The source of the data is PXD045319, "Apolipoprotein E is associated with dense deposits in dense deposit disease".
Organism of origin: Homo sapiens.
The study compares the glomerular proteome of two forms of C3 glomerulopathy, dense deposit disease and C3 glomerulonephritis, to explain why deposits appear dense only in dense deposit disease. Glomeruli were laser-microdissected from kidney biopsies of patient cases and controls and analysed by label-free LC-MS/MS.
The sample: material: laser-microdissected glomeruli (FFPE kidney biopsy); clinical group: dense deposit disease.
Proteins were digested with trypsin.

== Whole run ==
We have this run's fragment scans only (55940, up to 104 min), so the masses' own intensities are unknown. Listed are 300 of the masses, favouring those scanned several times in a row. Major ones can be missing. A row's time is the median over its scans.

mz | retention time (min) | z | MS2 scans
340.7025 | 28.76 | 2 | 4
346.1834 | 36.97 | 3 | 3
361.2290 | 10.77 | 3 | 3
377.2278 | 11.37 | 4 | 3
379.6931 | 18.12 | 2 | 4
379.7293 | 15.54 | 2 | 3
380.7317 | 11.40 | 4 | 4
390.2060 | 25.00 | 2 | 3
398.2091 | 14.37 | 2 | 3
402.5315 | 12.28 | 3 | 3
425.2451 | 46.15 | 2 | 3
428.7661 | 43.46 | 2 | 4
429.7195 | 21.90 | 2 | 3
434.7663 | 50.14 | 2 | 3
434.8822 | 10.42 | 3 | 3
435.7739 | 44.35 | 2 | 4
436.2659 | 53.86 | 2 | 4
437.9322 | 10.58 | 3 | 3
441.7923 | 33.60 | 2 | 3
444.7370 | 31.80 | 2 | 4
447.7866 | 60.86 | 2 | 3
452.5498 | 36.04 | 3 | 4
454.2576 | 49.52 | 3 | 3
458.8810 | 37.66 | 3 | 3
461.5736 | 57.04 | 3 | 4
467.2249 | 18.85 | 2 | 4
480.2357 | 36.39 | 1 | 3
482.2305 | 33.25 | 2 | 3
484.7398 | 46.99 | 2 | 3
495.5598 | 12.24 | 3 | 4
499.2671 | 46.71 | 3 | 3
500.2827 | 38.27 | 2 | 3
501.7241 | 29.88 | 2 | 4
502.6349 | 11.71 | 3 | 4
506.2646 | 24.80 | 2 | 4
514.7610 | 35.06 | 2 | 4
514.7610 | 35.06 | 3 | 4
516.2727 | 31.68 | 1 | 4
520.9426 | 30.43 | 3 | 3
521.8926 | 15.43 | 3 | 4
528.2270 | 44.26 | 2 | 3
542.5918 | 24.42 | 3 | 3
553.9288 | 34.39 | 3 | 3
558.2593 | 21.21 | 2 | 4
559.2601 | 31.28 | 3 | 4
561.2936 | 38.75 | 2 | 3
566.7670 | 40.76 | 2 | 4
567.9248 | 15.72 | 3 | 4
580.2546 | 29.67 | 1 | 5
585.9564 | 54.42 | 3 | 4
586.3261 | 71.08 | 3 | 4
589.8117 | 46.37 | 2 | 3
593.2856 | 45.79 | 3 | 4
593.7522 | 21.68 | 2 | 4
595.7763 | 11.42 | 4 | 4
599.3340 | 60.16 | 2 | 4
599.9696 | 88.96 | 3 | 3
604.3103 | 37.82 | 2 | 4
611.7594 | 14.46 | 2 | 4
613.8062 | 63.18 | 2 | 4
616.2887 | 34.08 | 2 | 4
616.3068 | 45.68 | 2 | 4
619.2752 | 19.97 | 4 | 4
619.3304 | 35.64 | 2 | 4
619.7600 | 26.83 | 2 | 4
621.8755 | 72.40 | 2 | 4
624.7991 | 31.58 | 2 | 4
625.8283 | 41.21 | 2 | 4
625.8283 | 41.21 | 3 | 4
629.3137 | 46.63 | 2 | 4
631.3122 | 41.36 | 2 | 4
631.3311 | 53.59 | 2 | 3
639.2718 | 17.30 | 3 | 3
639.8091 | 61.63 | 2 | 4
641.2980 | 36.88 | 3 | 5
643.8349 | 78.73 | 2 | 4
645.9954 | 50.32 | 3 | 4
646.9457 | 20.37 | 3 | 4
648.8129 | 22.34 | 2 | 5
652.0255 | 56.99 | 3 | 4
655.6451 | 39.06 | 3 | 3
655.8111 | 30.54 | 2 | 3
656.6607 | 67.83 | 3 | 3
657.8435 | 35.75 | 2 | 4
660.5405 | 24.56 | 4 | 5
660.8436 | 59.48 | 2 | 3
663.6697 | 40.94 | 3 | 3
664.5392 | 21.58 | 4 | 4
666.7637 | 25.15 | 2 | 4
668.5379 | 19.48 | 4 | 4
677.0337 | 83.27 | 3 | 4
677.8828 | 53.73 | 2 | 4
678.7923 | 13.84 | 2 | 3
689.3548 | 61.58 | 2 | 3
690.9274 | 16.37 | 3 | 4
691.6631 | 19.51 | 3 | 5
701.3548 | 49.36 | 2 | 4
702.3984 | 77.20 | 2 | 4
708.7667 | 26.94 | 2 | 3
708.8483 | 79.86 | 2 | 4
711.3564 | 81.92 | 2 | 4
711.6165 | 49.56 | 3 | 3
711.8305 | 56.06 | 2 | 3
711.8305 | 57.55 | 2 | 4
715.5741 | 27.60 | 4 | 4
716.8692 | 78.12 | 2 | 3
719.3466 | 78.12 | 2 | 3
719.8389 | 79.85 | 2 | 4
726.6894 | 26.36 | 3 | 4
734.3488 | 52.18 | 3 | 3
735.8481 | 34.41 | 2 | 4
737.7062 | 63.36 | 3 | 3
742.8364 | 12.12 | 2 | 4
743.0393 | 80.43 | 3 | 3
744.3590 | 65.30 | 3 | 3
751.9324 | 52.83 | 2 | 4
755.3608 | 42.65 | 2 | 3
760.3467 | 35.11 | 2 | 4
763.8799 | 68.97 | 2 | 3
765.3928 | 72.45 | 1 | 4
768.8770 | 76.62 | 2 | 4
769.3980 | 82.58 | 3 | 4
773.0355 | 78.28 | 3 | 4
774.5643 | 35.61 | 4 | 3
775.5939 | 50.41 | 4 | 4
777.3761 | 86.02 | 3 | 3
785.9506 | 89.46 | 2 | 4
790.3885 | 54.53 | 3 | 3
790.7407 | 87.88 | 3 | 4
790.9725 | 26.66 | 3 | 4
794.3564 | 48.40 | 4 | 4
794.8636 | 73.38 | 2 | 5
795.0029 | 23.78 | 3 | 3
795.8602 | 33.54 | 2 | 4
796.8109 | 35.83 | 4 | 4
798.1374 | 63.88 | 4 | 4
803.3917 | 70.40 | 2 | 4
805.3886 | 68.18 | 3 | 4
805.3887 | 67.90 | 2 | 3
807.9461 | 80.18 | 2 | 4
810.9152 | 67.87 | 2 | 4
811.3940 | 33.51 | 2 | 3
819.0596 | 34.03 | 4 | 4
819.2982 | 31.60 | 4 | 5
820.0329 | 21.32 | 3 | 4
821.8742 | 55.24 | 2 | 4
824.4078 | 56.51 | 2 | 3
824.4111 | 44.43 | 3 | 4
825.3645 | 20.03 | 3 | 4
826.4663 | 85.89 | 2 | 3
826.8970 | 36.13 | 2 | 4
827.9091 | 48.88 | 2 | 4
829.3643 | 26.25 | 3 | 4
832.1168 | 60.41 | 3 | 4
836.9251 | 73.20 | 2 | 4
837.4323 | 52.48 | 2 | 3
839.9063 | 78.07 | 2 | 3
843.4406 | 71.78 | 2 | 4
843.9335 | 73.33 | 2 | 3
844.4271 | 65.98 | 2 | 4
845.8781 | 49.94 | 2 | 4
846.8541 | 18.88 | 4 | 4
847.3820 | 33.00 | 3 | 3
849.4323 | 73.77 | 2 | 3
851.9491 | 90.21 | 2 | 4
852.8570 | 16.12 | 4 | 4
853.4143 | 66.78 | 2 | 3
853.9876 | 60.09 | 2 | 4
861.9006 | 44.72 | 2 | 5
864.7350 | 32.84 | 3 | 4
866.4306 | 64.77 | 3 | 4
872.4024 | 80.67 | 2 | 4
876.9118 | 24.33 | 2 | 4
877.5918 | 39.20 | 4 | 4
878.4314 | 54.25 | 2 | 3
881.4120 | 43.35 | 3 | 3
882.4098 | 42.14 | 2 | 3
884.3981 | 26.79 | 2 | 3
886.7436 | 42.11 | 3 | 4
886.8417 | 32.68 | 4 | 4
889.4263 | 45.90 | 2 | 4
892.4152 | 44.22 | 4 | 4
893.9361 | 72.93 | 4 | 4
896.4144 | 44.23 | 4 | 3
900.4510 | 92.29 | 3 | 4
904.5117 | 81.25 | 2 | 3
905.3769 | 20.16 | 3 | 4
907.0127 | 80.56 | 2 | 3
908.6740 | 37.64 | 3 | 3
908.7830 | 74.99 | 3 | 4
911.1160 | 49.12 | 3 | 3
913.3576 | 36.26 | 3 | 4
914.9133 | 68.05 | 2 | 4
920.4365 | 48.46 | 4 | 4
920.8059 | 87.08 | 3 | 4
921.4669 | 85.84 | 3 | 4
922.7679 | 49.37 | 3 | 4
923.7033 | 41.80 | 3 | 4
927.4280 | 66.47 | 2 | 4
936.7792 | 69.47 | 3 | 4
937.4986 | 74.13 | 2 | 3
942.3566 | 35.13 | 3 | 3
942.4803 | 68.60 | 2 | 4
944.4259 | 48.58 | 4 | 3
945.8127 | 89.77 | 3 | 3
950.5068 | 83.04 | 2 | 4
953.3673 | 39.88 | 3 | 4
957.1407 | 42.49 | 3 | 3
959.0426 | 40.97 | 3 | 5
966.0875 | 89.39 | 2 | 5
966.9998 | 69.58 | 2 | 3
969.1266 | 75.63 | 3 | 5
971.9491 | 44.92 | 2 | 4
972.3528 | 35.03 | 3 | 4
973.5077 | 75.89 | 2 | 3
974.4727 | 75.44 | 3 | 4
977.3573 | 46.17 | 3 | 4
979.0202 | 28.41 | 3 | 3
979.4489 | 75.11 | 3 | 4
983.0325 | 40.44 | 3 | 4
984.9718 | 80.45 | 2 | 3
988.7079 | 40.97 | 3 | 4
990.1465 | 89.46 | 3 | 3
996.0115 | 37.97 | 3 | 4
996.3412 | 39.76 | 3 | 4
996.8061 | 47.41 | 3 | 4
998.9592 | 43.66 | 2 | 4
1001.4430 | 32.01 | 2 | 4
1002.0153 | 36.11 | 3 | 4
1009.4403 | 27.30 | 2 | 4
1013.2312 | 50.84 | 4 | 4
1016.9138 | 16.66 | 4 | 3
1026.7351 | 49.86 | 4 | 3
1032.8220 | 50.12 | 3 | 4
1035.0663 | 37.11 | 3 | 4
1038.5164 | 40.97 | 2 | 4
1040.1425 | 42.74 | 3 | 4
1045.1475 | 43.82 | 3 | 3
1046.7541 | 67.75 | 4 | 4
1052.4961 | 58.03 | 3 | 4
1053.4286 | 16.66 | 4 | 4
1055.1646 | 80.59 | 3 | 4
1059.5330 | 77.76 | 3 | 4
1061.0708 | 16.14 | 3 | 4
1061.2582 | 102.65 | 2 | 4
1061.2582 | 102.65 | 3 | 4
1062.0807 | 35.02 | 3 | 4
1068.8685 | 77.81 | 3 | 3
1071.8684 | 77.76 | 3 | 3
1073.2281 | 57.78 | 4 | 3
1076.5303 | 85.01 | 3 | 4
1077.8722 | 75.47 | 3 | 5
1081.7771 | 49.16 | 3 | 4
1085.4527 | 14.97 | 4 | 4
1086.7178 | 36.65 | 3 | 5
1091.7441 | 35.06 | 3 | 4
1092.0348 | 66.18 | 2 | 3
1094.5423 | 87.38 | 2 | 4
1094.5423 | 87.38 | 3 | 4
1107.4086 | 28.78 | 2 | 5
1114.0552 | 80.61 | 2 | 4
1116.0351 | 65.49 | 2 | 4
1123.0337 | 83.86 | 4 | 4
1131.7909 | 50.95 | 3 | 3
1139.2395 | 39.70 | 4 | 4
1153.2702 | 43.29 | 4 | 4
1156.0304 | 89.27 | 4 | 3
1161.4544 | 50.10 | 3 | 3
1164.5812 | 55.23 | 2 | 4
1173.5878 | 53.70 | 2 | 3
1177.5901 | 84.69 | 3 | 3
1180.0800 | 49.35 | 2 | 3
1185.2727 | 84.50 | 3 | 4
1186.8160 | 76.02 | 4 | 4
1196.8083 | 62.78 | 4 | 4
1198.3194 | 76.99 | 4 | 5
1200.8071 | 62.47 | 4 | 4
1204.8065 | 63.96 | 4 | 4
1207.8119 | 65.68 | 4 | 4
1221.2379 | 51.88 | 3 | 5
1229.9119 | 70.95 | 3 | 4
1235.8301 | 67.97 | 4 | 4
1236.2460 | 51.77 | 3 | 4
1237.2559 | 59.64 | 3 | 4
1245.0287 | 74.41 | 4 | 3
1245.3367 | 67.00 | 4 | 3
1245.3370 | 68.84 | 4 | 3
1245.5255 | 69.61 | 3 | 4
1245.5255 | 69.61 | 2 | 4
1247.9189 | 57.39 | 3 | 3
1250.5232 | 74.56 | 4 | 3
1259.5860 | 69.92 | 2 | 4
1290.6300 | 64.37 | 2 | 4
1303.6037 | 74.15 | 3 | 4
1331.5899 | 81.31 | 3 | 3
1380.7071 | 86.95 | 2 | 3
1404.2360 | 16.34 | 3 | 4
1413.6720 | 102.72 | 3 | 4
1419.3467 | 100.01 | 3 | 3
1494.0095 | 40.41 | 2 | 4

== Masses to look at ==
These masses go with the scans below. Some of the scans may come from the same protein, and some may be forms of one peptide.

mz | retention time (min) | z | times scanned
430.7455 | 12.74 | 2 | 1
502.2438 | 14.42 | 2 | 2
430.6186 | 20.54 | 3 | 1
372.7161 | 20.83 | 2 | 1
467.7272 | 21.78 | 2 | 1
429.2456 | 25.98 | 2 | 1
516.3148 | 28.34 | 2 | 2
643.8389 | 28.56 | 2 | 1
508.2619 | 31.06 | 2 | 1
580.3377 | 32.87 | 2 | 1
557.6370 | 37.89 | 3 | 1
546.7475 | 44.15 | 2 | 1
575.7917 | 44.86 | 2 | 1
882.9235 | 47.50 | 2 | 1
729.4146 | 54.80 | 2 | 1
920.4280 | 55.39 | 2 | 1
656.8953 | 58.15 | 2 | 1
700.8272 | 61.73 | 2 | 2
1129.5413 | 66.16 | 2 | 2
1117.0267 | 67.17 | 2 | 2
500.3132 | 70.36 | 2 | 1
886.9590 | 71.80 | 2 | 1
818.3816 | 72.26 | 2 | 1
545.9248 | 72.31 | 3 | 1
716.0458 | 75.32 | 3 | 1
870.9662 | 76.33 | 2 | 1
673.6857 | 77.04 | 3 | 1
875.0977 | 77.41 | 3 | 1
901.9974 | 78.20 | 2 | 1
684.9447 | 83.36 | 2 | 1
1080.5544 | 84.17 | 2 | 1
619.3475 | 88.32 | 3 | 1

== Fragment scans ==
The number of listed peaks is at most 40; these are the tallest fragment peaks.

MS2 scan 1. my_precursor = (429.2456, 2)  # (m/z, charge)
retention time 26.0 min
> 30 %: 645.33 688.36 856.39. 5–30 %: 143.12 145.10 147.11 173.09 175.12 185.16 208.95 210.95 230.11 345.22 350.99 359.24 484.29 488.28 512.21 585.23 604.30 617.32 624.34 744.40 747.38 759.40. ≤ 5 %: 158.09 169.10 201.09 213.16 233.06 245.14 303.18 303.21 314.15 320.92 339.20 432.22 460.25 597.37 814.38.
First choice: LVGQDVAR - 99%
Protein: Lipoprotein lipase (LPL, P06858)
Assignments: y6 (645.33) | a2 (185.16) | y1 (175.12) | y7 (744.40) | y3 (345.22) | y4 (460.25) | b2 (213.16) | y1-17 (158.09)

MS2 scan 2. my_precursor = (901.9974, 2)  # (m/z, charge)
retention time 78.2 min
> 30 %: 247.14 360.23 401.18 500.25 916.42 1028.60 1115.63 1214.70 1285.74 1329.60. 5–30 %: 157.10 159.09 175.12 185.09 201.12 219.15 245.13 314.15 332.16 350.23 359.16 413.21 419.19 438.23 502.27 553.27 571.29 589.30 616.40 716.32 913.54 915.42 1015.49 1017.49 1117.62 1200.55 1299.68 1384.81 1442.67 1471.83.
First choice: SPFSVAVSPSLDLSK[Formyl]IK - 70%; alternatively SPFSVAVSPSLDLSKIK[Formyl] - 15%; alternatively something unlisted - 15%
Localization is not certain.
Protein: Filamin-A (FLNA, P21333)
Assignments (best match): y12 (1285.74) | y10 (1115.63) | y9 (1028.60) | y11 (1214.70) | b5-18 (500.25) | b4-18 (401.18) | b3 (332.16) | b6 (589.30) | b4 (419.19) | y14 (1471.83) | y5 (616.40) | b6-18 (571.29) | b3-18 (314.15) | internal SL (201.12) | b2 (185.09) | internal PF (245.13) | a2 (157.10) | y8-18 (913.54) | internal PFSVA (502.27) | y13 (1384.81)

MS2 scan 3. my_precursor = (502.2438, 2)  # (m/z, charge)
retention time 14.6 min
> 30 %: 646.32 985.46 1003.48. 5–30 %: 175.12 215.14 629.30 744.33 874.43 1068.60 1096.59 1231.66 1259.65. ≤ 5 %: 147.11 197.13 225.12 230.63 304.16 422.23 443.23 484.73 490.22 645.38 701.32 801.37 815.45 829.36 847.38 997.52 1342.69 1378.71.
First choice: ELDGERER - 99%
Protein: Tropomyosin alpha-4 chain (TPM4, P67936)
Assignments: precursor (1003.48) | y5 (646.32) | y6-17 (744.33) | y7 (874.43) | y1 (175.12) | a2 (215.14) | y5-17 (629.30) | b7 (829.36) | b2-18 (225.12) | y3-17 (443.23) | y2 (304.16) | a7 (801.37)

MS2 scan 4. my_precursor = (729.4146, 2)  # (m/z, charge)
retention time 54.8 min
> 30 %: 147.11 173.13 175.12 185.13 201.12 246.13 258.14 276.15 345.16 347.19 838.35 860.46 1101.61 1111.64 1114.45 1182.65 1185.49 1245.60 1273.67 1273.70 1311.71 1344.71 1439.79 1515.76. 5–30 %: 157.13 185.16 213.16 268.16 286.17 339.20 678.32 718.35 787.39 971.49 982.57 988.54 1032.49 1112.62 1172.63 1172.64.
First choice: LATALQK[Methyl]LEEAEK - 85%; alternatively something unlisted - 15%
Protein: Tropomyosin alpha-4 chain (TPM4, P67936) (or a close relative)
Assignments: y11 (1273.70) | b12 (1311.71) | y1 (147.11) | y7 (860.46) | b11 (1182.65) | y9 (1101.61) | y3 (347.19) | y2-18 (258.14) | b10 (1111.64) | y12 (1344.71) | y2 (276.15) | b2 (185.13) | y10 (1172.64) | b4-18 (339.20) | b3 (286.17) | y8-17 (971.49) | a2 (157.13) | y8 (988.54) | y6 (718.35) | b9 (982.57) | b3-18 (268.16)

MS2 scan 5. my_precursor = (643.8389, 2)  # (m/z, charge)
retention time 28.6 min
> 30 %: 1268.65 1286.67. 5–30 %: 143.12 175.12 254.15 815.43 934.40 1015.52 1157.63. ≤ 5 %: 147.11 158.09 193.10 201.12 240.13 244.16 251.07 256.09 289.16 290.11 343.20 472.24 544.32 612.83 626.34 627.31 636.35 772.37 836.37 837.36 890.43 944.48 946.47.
First choice: EK[Methyl]AEGDVAALNR - 80%; alternatively E[Methyl]KAEGDVAALNR - 10%
Localization is not certain.
Protein: Tropomyosin alpha-4 chain (TPM4, P67936)
Assignments (best match): precursor (1286.67) | y10 (1015.52) | y1 (175.12) | y8 (815.43) | y11 (1157.63) | b2-18 (254.15) | y9 (944.48) | b3 (343.20) | y5 (544.32) | b4 (472.24) | a2 (244.16) | y2 (289.16) | y1-17 (158.09)

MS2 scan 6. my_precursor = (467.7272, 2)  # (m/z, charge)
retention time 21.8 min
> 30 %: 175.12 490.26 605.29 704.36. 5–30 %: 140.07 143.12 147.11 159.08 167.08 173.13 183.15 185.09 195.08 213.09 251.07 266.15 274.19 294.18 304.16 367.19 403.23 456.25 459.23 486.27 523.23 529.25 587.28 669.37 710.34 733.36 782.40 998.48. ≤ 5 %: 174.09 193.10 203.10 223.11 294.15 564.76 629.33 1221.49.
First choice: ETVDSVER - 99%
Protein: Laminin subunit beta-1 (LAMB1, P07942)
Assignments: y5 (605.29) | y4 (490.26) | y6 (704.36) | y1 (175.12) | y5-18 (587.28) | y3 (403.23) | b2-18 (213.09) | y2 (304.16) | a2 (203.10) | y5-18^2 (294.15)

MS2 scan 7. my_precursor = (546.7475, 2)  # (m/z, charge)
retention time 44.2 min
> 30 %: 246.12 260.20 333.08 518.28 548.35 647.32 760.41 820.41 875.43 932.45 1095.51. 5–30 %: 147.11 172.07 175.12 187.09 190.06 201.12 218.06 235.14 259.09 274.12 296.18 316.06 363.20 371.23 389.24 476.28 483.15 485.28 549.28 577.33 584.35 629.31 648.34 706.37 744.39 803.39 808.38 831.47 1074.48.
First choice: C[Carbamidomethyl]GDLEEELK - 99%
Protein: Tropomyosin alpha-4 chain (TPM4, P67936) (or a close relative)
Assignments: y8 (932.45) | b3 (333.08) | y7 (875.43) | y6 (760.41) | y2 (260.20) | y5 (647.32) | y4 (518.28) | y1 (147.11) | y5-18 (629.31) | b2 (218.06) | y3-18 (371.23) | internal EE (259.09) | a2 (190.06) | y3 (389.24)

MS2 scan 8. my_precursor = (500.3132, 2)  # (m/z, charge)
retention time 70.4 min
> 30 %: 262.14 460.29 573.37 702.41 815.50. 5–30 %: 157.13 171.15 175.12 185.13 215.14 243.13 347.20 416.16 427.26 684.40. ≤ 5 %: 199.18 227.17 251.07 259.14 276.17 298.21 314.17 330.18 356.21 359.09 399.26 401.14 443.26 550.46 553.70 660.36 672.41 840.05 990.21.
First choice: ALIEILATR - 99%
Protein: Annexin A6 (ANXA6, P08133)
Assignments: y6 (702.41) | y7 (815.50) | y5 (573.37) | y4 (460.29) | a2 (157.13) | b2 (185.13) | internal IE (243.13) | y3 (347.20) | internal IE-28 (215.14) | y1 (175.12) | y6-18 (684.40) | b4 (427.26) | b3 (298.21) | y2 (276.17) | internal LIE (356.21) | y2-17 (259.14) | internal LI (227.17) | internal LI-28 (199.18) | y3-17 (330.18) | y4-17 (443.26)

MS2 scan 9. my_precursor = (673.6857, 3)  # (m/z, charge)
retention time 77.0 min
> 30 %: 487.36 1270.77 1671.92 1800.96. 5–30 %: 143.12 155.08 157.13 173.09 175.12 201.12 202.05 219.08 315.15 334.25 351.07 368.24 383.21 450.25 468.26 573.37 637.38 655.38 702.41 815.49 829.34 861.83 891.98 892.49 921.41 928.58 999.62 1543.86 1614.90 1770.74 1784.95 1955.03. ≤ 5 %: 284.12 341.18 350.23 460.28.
Against scan 8, this peptide measures about 1019.42 Da heavier. Shared peaks include scan 8's y1, y4, y5, y6 and y7.
First choice: AM[Oxidation]EGAGTDEK[Methyl]ALIEILATR - 65%; alternatively AM[Oxidation]EGAGTDE[Methyl]KALIEILATR - 15%; alternatively AM[Oxidation]EGAGTD[Methyl]EKALIEILATR - 10%; alternatively something unlisted - 10%
Localization is not certain.
Protein: Annexin A6 (ANXA6, P08133)
Assignments (best match): y17 (1800.96) | y16 (1671.92) | y11 (1270.77) | y14 (1543.86) | internal AT (173.09) | y15 (1614.90) | y9 (999.62) | y6 (702.41) | y17-18^2 13C (892.49) | b2 (219.08) | y7 (815.49) | y1 (175.12) | y17-18^2 (891.98) | y8 (928.58) | b2-64 (155.08) | y5 (573.37) | b3-64 (284.12) | y4 (460.28)

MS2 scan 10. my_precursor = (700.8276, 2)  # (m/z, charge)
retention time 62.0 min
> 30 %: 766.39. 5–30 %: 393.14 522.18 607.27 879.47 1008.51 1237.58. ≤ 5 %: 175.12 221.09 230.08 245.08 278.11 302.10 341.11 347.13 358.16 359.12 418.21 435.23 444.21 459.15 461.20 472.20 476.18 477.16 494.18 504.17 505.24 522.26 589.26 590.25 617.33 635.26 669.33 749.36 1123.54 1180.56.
First choice: YGGDEIPFSPYR - 99%
Protein: Filamin-A (FLNA, P21333)
Assignments: y6 (766.39) | y7 (879.47) | y11 (1237.58) | b4 (393.14) | y8 (1008.51) | a6 (607.27) | b5 (522.18) | y10 (1180.56) | y3 (435.23) | y6-17 (749.36) | y4 (522.26) | internal GGDE (359.12) | a5 (494.18) | b2 (221.09) | y3-17 (418.21) | y5 (669.33) | b5-18 (504.17) | internal GGD (230.08) | internal DE (245.08) | y9 (1123.54) | y1 (175.12) | internal GDE (302.10) | b6 (635.26) | b3 (278.11) | y4-17 (505.24) | internal DEI (358.16)

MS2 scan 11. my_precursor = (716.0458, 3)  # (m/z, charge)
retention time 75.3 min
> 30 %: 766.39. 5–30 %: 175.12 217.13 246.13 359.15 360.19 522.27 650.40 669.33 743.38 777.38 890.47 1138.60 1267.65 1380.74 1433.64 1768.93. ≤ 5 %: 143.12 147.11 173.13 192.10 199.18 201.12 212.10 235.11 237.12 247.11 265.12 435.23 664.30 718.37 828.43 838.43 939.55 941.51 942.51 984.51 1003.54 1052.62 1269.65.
Against scan 10, the neutral mass is about 745.47 Da heavier. Recurring here: that scan's y1, y3, y4, y5 and y6. Shifted by that mass: scan 10's b4 to 1138.60 (b10 here), b5 to 1267.65 (b11 here), b6 to 1380.74 (b12 here).
First choice: YTILIK[Methyl]YGGDEIPFSPYR - 70%; alternatively YTILIKYGGD[Methyl]EIPFSPYR - 10%; alternatively something unlisted - 20%
Localization is not certain.
Protein: Filamin-A (FLNA, P21333), if the peptide is right
Assignments (best match): y6 (766.39) | b11 (1267.65) | y5 (669.33) | y4 (522.27) | y1 (175.12) | b3-18 (360.19) | b12 (1380.74) | b10 (1138.60) | y15 (1768.93) | y3 (435.23) | b2-18 (247.11) | a2 (237.12) | b2 (265.12) | y16^2 (941.51) | y14^2 (828.43) | internal FS (235.11)

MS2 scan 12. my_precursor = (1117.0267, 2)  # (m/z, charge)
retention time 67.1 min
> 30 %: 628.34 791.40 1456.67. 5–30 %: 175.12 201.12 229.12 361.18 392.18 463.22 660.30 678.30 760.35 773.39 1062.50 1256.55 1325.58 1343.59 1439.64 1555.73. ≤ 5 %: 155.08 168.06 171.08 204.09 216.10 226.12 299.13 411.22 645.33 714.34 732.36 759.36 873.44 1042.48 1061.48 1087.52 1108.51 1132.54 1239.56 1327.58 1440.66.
First choice: DLYANTVLSGGSTM[Dioxidation]YPGIADR - 80%; alternatively something unlisted - 20%
Protein: Beta-actin-like protein 2 (ACTBL2, Q562R1), if the peptide is right
Assignments: y7 (791.40) | y6 (628.34) | y14 (1456.67) | y12 (1256.55) | y13 (1343.59) | y13-18 (1325.58) | y1 (175.12) | b6-18 (660.30) | b7-17 (760.35) | b6 (678.30) | y14-17 (1439.64) | y3 (361.18) | y15 (1555.73) | a2 (201.12) | b4 (463.22) | b2 (229.12) | y7-18 (773.39) | b3 (392.18) | internal NT (216.10) | b7-18 (759.36) | precursor-17^2 (1108.51) | b8-17 (873.44) | internal PG (155.08)

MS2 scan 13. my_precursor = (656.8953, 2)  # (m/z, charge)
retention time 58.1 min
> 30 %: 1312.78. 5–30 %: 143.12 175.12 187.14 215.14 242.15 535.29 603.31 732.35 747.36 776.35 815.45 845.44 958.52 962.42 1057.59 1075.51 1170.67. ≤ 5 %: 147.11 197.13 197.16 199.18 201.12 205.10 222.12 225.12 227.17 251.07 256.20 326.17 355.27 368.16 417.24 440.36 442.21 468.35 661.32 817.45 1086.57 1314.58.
First choice: K[Methyl]LVILEGELER - 90%
Protein: Tropomyosin alpha-4 chain (TPM4, P67936) (or a close relative)
Assignments: precursor (1312.78) | y9 (1057.59) | y8 (958.52) | y7 (845.44) | y10 (1170.67) | y5 (603.31) | y6 (732.35) | y1 (175.12) | b3 (355.27) | b4 (468.35) | b2 (256.20) | a4 (440.36) | y3 (417.24)

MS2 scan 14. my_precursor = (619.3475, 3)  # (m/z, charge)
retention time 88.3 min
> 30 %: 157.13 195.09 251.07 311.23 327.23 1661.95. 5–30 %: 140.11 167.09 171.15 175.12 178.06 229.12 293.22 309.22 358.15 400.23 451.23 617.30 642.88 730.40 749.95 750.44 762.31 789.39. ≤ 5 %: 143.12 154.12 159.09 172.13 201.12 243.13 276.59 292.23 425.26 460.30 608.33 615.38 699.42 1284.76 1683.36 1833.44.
First choice: GHYTIGK[Methyl]E[Methyl]IVDLVLDR - 35%; alternatively something unlisted - 65%
Protein: Tubulin alpha-3C chain (TUBA3C, P0DPH7) (or a close relative), if the peptide is right
Assignments: y14 (1661.95) | b2 (195.09) | y1 (175.12) | y6 (730.40) | y13^2 (749.95) | a2 (167.09) | y11^2 (642.88) | b3 (358.15) | y12^2 (699.42) | y11 (1284.76) | y5 (615.38)

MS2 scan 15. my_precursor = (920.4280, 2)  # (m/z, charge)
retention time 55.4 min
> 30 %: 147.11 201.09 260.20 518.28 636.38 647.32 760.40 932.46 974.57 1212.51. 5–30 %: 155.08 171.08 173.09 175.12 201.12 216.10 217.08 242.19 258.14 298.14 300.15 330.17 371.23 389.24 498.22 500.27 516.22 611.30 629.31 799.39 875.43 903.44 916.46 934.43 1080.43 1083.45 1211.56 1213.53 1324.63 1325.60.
Compared with scan 7, this peptide measures about 747.36 Da heavier. The peaks in common include that scan's y1, y2, y3, y4, y5, y6, y7 and y8. Moved by the same mass: that scan's b3 to 1080.43 (b10 here).
First choice: AEVSELKC[Trioxidation]GDLEEELK - 90%
Protein: Tropomyosin alpha-4 chain (TPM4, P67936)
Assignments: y5 (647.32) | y8 (932.46) | y4 (518.28) | y6 (760.40) | y2 (260.20) | b2 (201.09) | y1 (147.11) | y10 (1211.56) | b6 (629.31) | y3 (389.24) | y3-18 (371.23) | y4-18 (500.27) | b3 (300.15) | b6-18 (611.30) | a2 (173.09) | y9 (1083.45) | y7 (875.43) | b10 (1080.43) | internal SE (217.08) | b5-18 (498.22) | b5 (516.22) | y2-18 (242.19) | internal SEL (330.17) | y11 (1324.63)

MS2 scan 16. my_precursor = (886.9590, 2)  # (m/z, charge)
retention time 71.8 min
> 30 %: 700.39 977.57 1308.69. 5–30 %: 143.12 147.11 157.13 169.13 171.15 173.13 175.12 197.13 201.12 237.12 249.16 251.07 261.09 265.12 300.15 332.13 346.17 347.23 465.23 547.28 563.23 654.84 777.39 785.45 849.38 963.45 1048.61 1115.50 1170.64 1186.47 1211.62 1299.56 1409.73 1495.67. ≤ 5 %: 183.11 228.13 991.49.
First choice: VTYTPM[Dioxidation]APGSYLISIK - 90%
Protein: Filamin-A (FLNA, P21333)
Assignments: y12 (1308.69) | y9 (977.57) | y12^2 (654.84) | b3-18 (346.17) | internal PM[Dioxidation] (261.09) | internal TY (265.12) | internal TY-28 (237.12) | y10 (1048.61) | b2 (201.12) | a2 (173.13) | y1 (147.11) | internal PM[Dioxidation]A (332.13) | b4 (465.23) | y3 (347.23) | y13 (1409.73) | y11 (1211.62) | b2-18 (183.11)

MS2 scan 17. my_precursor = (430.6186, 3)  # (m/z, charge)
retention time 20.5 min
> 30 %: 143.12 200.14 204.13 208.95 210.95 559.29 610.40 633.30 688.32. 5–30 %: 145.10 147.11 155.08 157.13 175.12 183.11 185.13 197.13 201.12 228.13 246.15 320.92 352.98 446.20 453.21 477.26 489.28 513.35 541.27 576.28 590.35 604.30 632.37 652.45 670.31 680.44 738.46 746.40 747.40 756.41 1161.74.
First choice: AKLK[Methyl]PGAPLRPK - 35%; alternatively something unlisted - 65%
Protein: Filamin-A (FLNA, P21333), if the peptide is right
Assignments: y5 (610.40) | b2 (200.14) | a7 (652.45) | b2-17 (183.11) | y1 (147.11) | y4 (513.35) | y7 (738.46) | b7 (680.44)

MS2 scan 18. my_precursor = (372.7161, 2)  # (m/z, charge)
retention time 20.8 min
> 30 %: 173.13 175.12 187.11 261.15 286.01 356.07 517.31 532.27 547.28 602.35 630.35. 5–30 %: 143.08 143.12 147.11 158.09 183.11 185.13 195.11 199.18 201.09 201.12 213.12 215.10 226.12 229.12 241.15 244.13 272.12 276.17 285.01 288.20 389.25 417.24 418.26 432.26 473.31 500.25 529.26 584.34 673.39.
First choice: AAEVLNK - 99%
Protein: Heterogeneous nuclear ribonucleoprotein M (HNRNPM, P52272)
Assignments: y2 (261.15) | y5 (602.35) | y4 (473.31) | y6 (673.39) | y1 (147.11) | b2 (143.08) | y5-18 (584.34) | a3 (244.13) | b3 (272.12)

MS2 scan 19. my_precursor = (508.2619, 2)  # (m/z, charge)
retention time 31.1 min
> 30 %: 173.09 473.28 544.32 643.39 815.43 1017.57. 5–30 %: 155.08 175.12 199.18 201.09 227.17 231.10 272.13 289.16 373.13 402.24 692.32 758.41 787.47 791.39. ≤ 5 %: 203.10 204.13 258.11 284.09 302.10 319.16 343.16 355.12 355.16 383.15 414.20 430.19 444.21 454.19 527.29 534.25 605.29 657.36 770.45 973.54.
First choice: AEGDVAALNR - 99%
Protein: Tropomyosin alpha-4 chain (TPM4, P67936)
Assignments: y8 (815.43) | y5 (544.32) | y6 (643.39) | a2 (173.09) | y4 (473.28) | b2 (201.09) | y7 (758.41) | y1 (175.12) | y3 (402.24) | b4 (373.13) | y2 (289.16) | b3 (258.11) | internal EGD (302.10) | y5-17 (527.29) | internal EGD-18 (284.09) | b4-18 (355.12) | internal GDVA (343.16) | b5-18 (454.19)

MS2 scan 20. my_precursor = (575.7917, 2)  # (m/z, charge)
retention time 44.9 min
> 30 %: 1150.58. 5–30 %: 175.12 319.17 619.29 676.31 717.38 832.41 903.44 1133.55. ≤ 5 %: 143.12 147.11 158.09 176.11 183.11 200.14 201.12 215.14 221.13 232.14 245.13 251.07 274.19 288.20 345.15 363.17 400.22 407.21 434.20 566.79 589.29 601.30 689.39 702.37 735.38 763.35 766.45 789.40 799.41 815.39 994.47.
First choice: RFQWVDGSR - 99%
Protein: Bone marrow proteoglycan (PRG2, P13727)
Assignments: precursor (1150.58) | y3 (319.17) | b6 (832.41) | y1 (175.12) | b5 (717.38) | y4 (434.20) | y8 (994.47) | a5 (689.39) | b6-17 (815.39) | y1-17 (158.09) | precursor-18^2 (566.79) | y2-17 (245.13)

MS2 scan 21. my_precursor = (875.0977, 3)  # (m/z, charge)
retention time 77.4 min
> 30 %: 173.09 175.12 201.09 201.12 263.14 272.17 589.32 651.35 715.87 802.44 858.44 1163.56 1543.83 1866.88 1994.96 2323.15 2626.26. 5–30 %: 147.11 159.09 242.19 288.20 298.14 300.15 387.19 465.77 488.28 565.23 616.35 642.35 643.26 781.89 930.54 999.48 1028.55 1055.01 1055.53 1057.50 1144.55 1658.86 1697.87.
Relative to scan 15, this peptide measures about 783.43 Da heavier. The peaks in common include scan 15's b2, b3 and y1. Moved by the same mass: that scan's y6 to 1543.83 (y13 here), y7 to 1658.86 (y14 here), y9 to 1866.88 (y16 here), y10 to 1994.96 (y17 here).
First choice: AEVSELKC[Trioxidation]GDLEEELKNVTNNLK - 85%; alternatively something unlisted - 15%
Protein: Tropomyosin alpha-4 chain (TPM4, P67936)
Assignments: y7 (802.44) | y15^2 (858.44) | b2 (201.09) | y17 (1994.96) | y13 (1543.83) | y5 (589.32) | y16 (1866.88) | y12^2 (715.87) | a2 (173.09) | y11^2 (651.35) | internal VT (201.12) | y2-18 (242.19) | y8 (930.54) | b3 (300.15) | y15-18 (1697.87) | y11-18^2 (642.35) | y14 (1658.86) | y1 (147.11) | b4 (387.19) | y4 (488.28) | y8^2 (465.77)

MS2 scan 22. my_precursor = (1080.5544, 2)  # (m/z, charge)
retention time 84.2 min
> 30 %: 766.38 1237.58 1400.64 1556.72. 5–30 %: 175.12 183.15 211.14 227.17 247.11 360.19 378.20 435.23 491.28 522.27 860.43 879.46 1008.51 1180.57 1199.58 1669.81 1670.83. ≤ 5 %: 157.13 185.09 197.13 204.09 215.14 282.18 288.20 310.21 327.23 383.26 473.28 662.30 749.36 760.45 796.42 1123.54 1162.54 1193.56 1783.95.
Relative to scan 10, this peptide measures about 759.45 Da heavier. Shared peaks include that scan's y3, y4, y6, y7, y8, y9, y10 and y11.
First choice: YTILIK[Formyl]YGGDEIPFSPYR - 90%
Protein: Filamin-A (FLNA, P21333)
Assignments: y6 (766.38) | y13 (1556.72) | y12 (1400.64) | y11 (1237.58) | b3-18 (360.19) | y8 (1008.51) | b3 (378.20) | y10 (1180.57) | y1 (175.12) | y7 (879.46) | b4 (491.28) | y14 (1669.81) | b2-18 (247.11) | internal IL (227.17) | y3 (435.23) | y4 (522.27) | internal IP (211.14) | internal IP-28 (183.15) | y6-17 (749.36) | internal TI (215.14) | y9 (1123.54) | b4-18 (473.28) | internal SP (185.09) | b6 (760.45) | y10-18 (1162.54) | internal LIK[Formyl] (383.26) | internal TI-18 (197.13)

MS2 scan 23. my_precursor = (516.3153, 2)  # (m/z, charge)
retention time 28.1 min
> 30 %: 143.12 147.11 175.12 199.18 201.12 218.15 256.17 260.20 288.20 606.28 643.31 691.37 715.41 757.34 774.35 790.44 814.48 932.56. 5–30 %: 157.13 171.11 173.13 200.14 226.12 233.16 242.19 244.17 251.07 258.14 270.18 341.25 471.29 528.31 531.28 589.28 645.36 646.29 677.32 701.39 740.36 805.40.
First choice: VK[Methyl]VYGPGVAK - 90%
Protein: Filamin-A (FLNA, P21333)
Assignments: y8 (790.44) | y1 (147.11) | b7 (715.41) | y7 (691.37) | y9 (932.56) | y2-17 (201.12) | b8 (814.48) | y2 (218.15) | y6 (528.31) | b2 (242.19) | y5 (471.29) | b3 (341.25) | y2-18 (200.14)

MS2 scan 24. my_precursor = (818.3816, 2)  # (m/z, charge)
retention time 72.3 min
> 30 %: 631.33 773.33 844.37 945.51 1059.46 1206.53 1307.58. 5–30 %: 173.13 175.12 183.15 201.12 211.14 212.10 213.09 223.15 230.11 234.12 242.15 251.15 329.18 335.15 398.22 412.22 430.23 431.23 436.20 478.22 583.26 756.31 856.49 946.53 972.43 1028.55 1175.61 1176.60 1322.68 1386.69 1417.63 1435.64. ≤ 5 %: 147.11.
First choice: SLQTFSQAW[Trp->Kynurenin]FTC[Carbamidomethyl]R - 90%
Protein: Bone marrow proteoglycan (PRG2, P13727)
Assignments: y8 (1059.46) | y10 (1307.58) | y9 (1206.53) | y6 (844.37) | y5 (773.33) | y7 (972.43) | a2 (173.13) | y1 (175.12) | y4 (583.26) | b2 (201.12) | y3 (436.20) | internal QT-18 (212.10) | y11-18 (1417.63) | b3 (329.18) | y2 (335.15) | internal QT (230.11) | b4-18 (412.22) | y5-17 (756.31) | internal LQ (242.15) | b4 (430.23) | y11 (1435.64)

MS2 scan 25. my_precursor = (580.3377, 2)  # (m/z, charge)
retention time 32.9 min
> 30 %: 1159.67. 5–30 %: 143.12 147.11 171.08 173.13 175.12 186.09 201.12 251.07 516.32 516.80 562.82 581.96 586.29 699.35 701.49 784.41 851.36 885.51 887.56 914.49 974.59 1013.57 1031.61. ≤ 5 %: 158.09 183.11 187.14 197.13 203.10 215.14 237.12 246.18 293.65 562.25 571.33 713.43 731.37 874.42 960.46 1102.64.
First choice: GAGSGELK[Methyl]VTVK - 85%; alternatively something unlisted - 15%
Protein: Filamin-A (FLNA, P21333) (or a close relative)
Assignments: precursor (1159.67) | y10^2 (516.32) | y8 (887.56) | y10 (1031.61) | y1 (147.11) | b11 (1013.57) | y6 (701.49) | y9 (974.59) | b10 (914.49) | b3 (186.09) | y2 (246.18) | y11 (1102.64) | a3 (158.09) | precursor-18^2 (571.33)

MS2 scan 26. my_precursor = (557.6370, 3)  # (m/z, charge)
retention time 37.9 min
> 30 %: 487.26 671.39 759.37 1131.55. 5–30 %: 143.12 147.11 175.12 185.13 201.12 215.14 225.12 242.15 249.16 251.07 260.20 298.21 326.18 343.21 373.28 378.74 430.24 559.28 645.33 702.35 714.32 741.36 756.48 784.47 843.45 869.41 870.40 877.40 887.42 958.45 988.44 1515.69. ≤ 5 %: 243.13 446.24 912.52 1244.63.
First choice: VK[Methyl]AFGPGLQGGSAGSPAR - 80%; alternatively something unlisted - 20%
Protein: Filamin-A (FLNA, P21333), if the peptide is right
Assignments: y9 (759.37) | y5 (487.26) | b7 (671.39) | b8 (784.47) | y1 (175.12) | a8 (756.48) | y10-17 (870.40) | y10-18 (869.41) | y8 (702.35) | y7 (645.33) | y3-17 (326.18) | y3 (343.21) | internal LQ (242.15) | y4 (430.24) | y9-18 (741.36) | b9 (912.52)

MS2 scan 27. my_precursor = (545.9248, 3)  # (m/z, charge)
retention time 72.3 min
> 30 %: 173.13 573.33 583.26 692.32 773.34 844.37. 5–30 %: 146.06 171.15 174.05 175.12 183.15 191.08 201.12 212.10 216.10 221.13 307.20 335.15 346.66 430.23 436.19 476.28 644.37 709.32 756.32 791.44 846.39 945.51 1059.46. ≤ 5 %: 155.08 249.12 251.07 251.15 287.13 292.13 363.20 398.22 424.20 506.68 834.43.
The same neutral mass as scan 24, at another charge and at about the same time. Recurring here: that scan's b4, y1, y2, y3, y4, y5, y6 and y8.
First choice: SLQTFSQAW[Trp->Kynurenin]FTC[Carbamidomethyl]R - 90%
Protein: Bone marrow proteoglycan (PRG2, P13727)
Assignments: y4 (583.26) | a2 (173.13) | y5 (773.34) | y6 (844.37) | y3 (436.19) | b8-17 (846.39) | b2 (201.12) | y8 (1059.46) | y1 (175.12) | internal TF-28 (221.13) | y5-17 (756.32) | y2 (335.15) | b4 (430.23) | y11-18^2 (709.32) | internal SQ (216.10) | y4^2 (292.13) | internal SQA (287.13) | internal TF (249.12)

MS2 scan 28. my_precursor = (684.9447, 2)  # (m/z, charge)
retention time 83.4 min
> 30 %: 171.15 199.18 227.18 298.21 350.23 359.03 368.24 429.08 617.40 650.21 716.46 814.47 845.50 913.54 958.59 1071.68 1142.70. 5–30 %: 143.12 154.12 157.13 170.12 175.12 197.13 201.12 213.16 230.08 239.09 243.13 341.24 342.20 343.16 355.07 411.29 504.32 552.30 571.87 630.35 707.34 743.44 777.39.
First choice: LIALLEVLSQKK[Methyl] - 65%; alternatively LIALLEVLSQK[Methyl]K - 25%
Localization is not certain.
Protein: Filamin-A (FLNA, P21333)
Assignments (best match): a2 (199.18) | b3 (298.21) | y8 (958.59) | y7 (845.50) | y9 (1071.68) | b2 (227.18) | y6 (716.46) | y5 (617.40) | y4 (504.32) | b4 (411.29) | y1-18 (143.12) | internal VL (213.16) | internal LS (201.12) | internal LE (243.13) | y10^2 (571.87)

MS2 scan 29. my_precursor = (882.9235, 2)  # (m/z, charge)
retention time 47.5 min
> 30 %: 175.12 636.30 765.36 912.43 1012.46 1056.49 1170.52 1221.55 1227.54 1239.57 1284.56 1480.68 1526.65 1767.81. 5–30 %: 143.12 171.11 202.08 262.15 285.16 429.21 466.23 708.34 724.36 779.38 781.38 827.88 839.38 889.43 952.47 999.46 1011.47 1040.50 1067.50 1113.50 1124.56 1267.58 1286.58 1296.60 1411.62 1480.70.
First choice: VANPSGN[Deamidated]LTETYVQDR - 85%; alternatively something unlisted - 15%
Protein: Filamin-A (FLNA, P21333)
Assignments: y1 (175.12) | y13 (1480.70) | y11 (1296.60) | y6 (781.38) | y9 (1124.56) | b3 (285.16) | b2 (171.11) | y8 (1011.47) | a2 (143.12) | b11-18 (1067.50)

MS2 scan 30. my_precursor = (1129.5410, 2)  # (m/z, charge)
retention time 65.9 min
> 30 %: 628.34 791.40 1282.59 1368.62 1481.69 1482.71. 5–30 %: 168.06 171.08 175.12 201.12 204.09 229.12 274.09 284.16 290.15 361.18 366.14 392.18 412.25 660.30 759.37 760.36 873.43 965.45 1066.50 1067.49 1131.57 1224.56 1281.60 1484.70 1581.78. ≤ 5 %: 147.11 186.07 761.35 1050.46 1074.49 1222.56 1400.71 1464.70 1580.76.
First choice: DLYANTVLSGGSTM[Carbamidomethyl]YPGIADR - 70%; alternatively something unlisted - 30%
Protein: Beta-actin-like protein 2 (ACTBL2, Q562R1), if the peptide is right
Assignments: y6 (628.34) | y13 (1368.62) | y7 (791.40) | y14 (1481.69) | y3 (361.18) | y11 (1224.56) | y2 (290.15) | b3 (392.18) | y1 (175.12) | a2 (201.12) | b2 (229.12) | b8-17 (873.43) | b6-18 (660.30) | b7-18 (759.37) | y15 (1580.76)

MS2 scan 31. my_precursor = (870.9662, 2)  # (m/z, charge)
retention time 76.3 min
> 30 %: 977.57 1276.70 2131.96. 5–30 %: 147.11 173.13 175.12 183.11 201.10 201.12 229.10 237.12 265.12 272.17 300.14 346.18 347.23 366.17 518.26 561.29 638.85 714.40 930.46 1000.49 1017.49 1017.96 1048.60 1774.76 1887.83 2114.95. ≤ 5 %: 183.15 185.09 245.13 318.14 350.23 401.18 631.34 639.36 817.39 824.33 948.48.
Compared with scan 16, the neutral mass is about 31.99 Da lighter. The peaks in common include scan 16's b2, y1, y3, y9 and y10. Shifted by that mass, divided by the ion's charge: that scan's y12 to 1276.70, y12^2 to 638.85.
First choice: VTYTPMAPGSYLISIK - 90%
Protein: Filamin-A (FLNA, P21333)
Assignments: y12 (1276.70) | y9 (977.57) | y10 (1048.60) | b3-18 (346.18) | internal TY (265.12) | b2 (201.12) | internal TY-28 (237.12) | internal PMA (300.14) | a2 (173.13) | internal PM (229.10) | internal PGSYL (518.26) | b2-18 (183.11) | y1 (147.11) | internal PM-28 (201.10) | y12^2 (638.85) | y3 (347.23) | internal PGSYLI (631.34) | internal TPMA (401.18)

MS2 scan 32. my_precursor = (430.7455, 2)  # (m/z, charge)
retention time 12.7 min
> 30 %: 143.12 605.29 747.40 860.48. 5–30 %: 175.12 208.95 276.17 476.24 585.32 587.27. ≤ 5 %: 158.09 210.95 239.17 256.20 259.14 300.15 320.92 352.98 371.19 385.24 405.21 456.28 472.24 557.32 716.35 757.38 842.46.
First choice: LK[Methyl]EAETR - 90%
Protein: Tropomyosin alpha-4 chain (TPM4, P67936) (or a close relative)
Assignments: precursor (860.48) | y5 (605.29) | y6 (747.40) | y2 (276.17) | y4 (476.24) | b5 (585.32) | y5-18 (587.27) | y1 (175.12) | b2-17 (239.17) | y2-17 (259.14) | b2 (256.20) | y1-17 (158.09) | internal K[Methyl]EAE (472.24) | b4 (456.28) | a5 (557.32) | y3 (405.21) | b3 (385.24)

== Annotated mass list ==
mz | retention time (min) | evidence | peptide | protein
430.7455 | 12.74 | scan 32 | LK[Methyl]EAETR | TPM4 (or a close relative)
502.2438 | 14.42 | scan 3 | ELDGERER | TPM4
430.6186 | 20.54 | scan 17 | AKLK[Methyl]PGAPLRPK (only a guess) | FLNA, if the peptide is right
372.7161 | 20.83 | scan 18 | AAEVLNK | HNRNPM
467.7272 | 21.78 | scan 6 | ETVDSVER | LAMB1
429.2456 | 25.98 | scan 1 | LVGQDVAR | LPL
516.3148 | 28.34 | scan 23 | VK[Methyl]VYGPGVAK | FLNA
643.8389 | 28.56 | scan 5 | EK[Methyl]AEGDVAALNR (site uncertain) | TPM4
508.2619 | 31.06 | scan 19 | AEGDVAALNR | TPM4
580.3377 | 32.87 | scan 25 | GAGSGELK[Methyl]VTVK | FLNA (or a close relative)
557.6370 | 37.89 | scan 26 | VK[Methyl]AFGPGLQGGSAGSPAR (uncertain) | FLNA, if the peptide is right
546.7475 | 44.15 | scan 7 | C[Carbamidomethyl]GDLEEELK | TPM4 (or a close relative)
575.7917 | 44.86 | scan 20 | RFQWVDGSR | PRG2
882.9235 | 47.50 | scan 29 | VANPSGN[Deamidated]LTETYVQDR | FLNA
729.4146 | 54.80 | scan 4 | LATALQK[Methyl]LEEAEK | TPM4 (or a close relative)
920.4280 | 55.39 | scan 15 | AEVSELKC[Trioxidation]GDLEEELK | TPM4
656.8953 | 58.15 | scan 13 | K[Methyl]LVILEGELER | TPM4 (or a close relative)
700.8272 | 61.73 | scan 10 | YGGDEIPFSPYR | FLNA
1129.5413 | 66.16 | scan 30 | DLYANTVLSGGSTM[Carbamidomethyl]YPGIADR (uncertain) | ACTBL2, if the peptide is right
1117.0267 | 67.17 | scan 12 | DLYANTVLSGGSTM[Dioxidation]YPGIADR (uncertain) | ACTBL2, if the peptide is right
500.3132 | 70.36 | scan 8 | ALIEILATR | ANXA6
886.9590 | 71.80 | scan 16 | VTYTPM[Dioxidation]APGSYLISIK | FLNA
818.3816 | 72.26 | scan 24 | SLQTFSQAW[Trp->Kynurenin]FTC[Carbamidomethyl]R | PRG2
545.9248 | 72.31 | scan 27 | SLQTFSQAW[Trp->Kynurenin]FTC[Carbamidomethyl]R | PRG2
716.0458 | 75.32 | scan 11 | YTILIK[Methyl]YGGDEIPFSPYR (uncertain) | FLNA, if the peptide is right
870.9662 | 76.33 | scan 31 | VTYTPMAPGSYLISIK | FLNA
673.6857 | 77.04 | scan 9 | AM[Oxidation]EGAGTDEK[Methyl]ALIEILATR (site uncertain) | ANXA6
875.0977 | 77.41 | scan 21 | AEVSELKC[Trioxidation]GDLEEELKNVTNNLK | TPM4
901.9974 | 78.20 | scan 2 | SPFSVAVSPSLDLSK[Formyl]IK (site uncertain) | FLNA
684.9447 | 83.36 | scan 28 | LIALLEVLSQKK[Methyl] (site uncertain) | FLNA
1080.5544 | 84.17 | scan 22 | YTILIK[Formyl]YGGDEIPFSPYR | FLNA
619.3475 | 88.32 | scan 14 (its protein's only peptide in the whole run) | GHYTIGK[Methyl]E[Methyl]IVDLVLDR (only a guess) | TUBA3C (or a close relative), if the peptide is right (rests on one peptide)

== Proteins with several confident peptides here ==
- Scans 2, 10, 16, 22, 23, 25, 28, 29 and 31: 8 peptides of Filamin-A (FLNA, P21333). These scans cover residues 77-88, 509-520, 772-781, 959-975, 1297-1312, 1616-1633 and 2485-2500 of its 2647 residues. 1 of the peptides could also come from a close relative. Scans 11, 17 and 26 may belong here too.
- Scans 3, 4, 5, 7, 13, 15, 19, 21 and 32: 9 peptides of Tropomyosin alpha-4 chain (TPM4, P67936). These scans cover residues 34-41, 43-54, 70-82, 132-142, 147-169 and 196-202 of its 248 residues. 4 of the peptides could also come from a close relative.
- Scans 8 and 9: 2 peptides of Annexin A6 (ANXA6, P08133). These scans cover residues 447-465 of its 673 residues.
- Scans 20, 24 and 27: 2 peptides of Bone marrow proteoglycan (PRG2, P13727). These scans cover residues 114-126 and 171-179 of its 222 residues.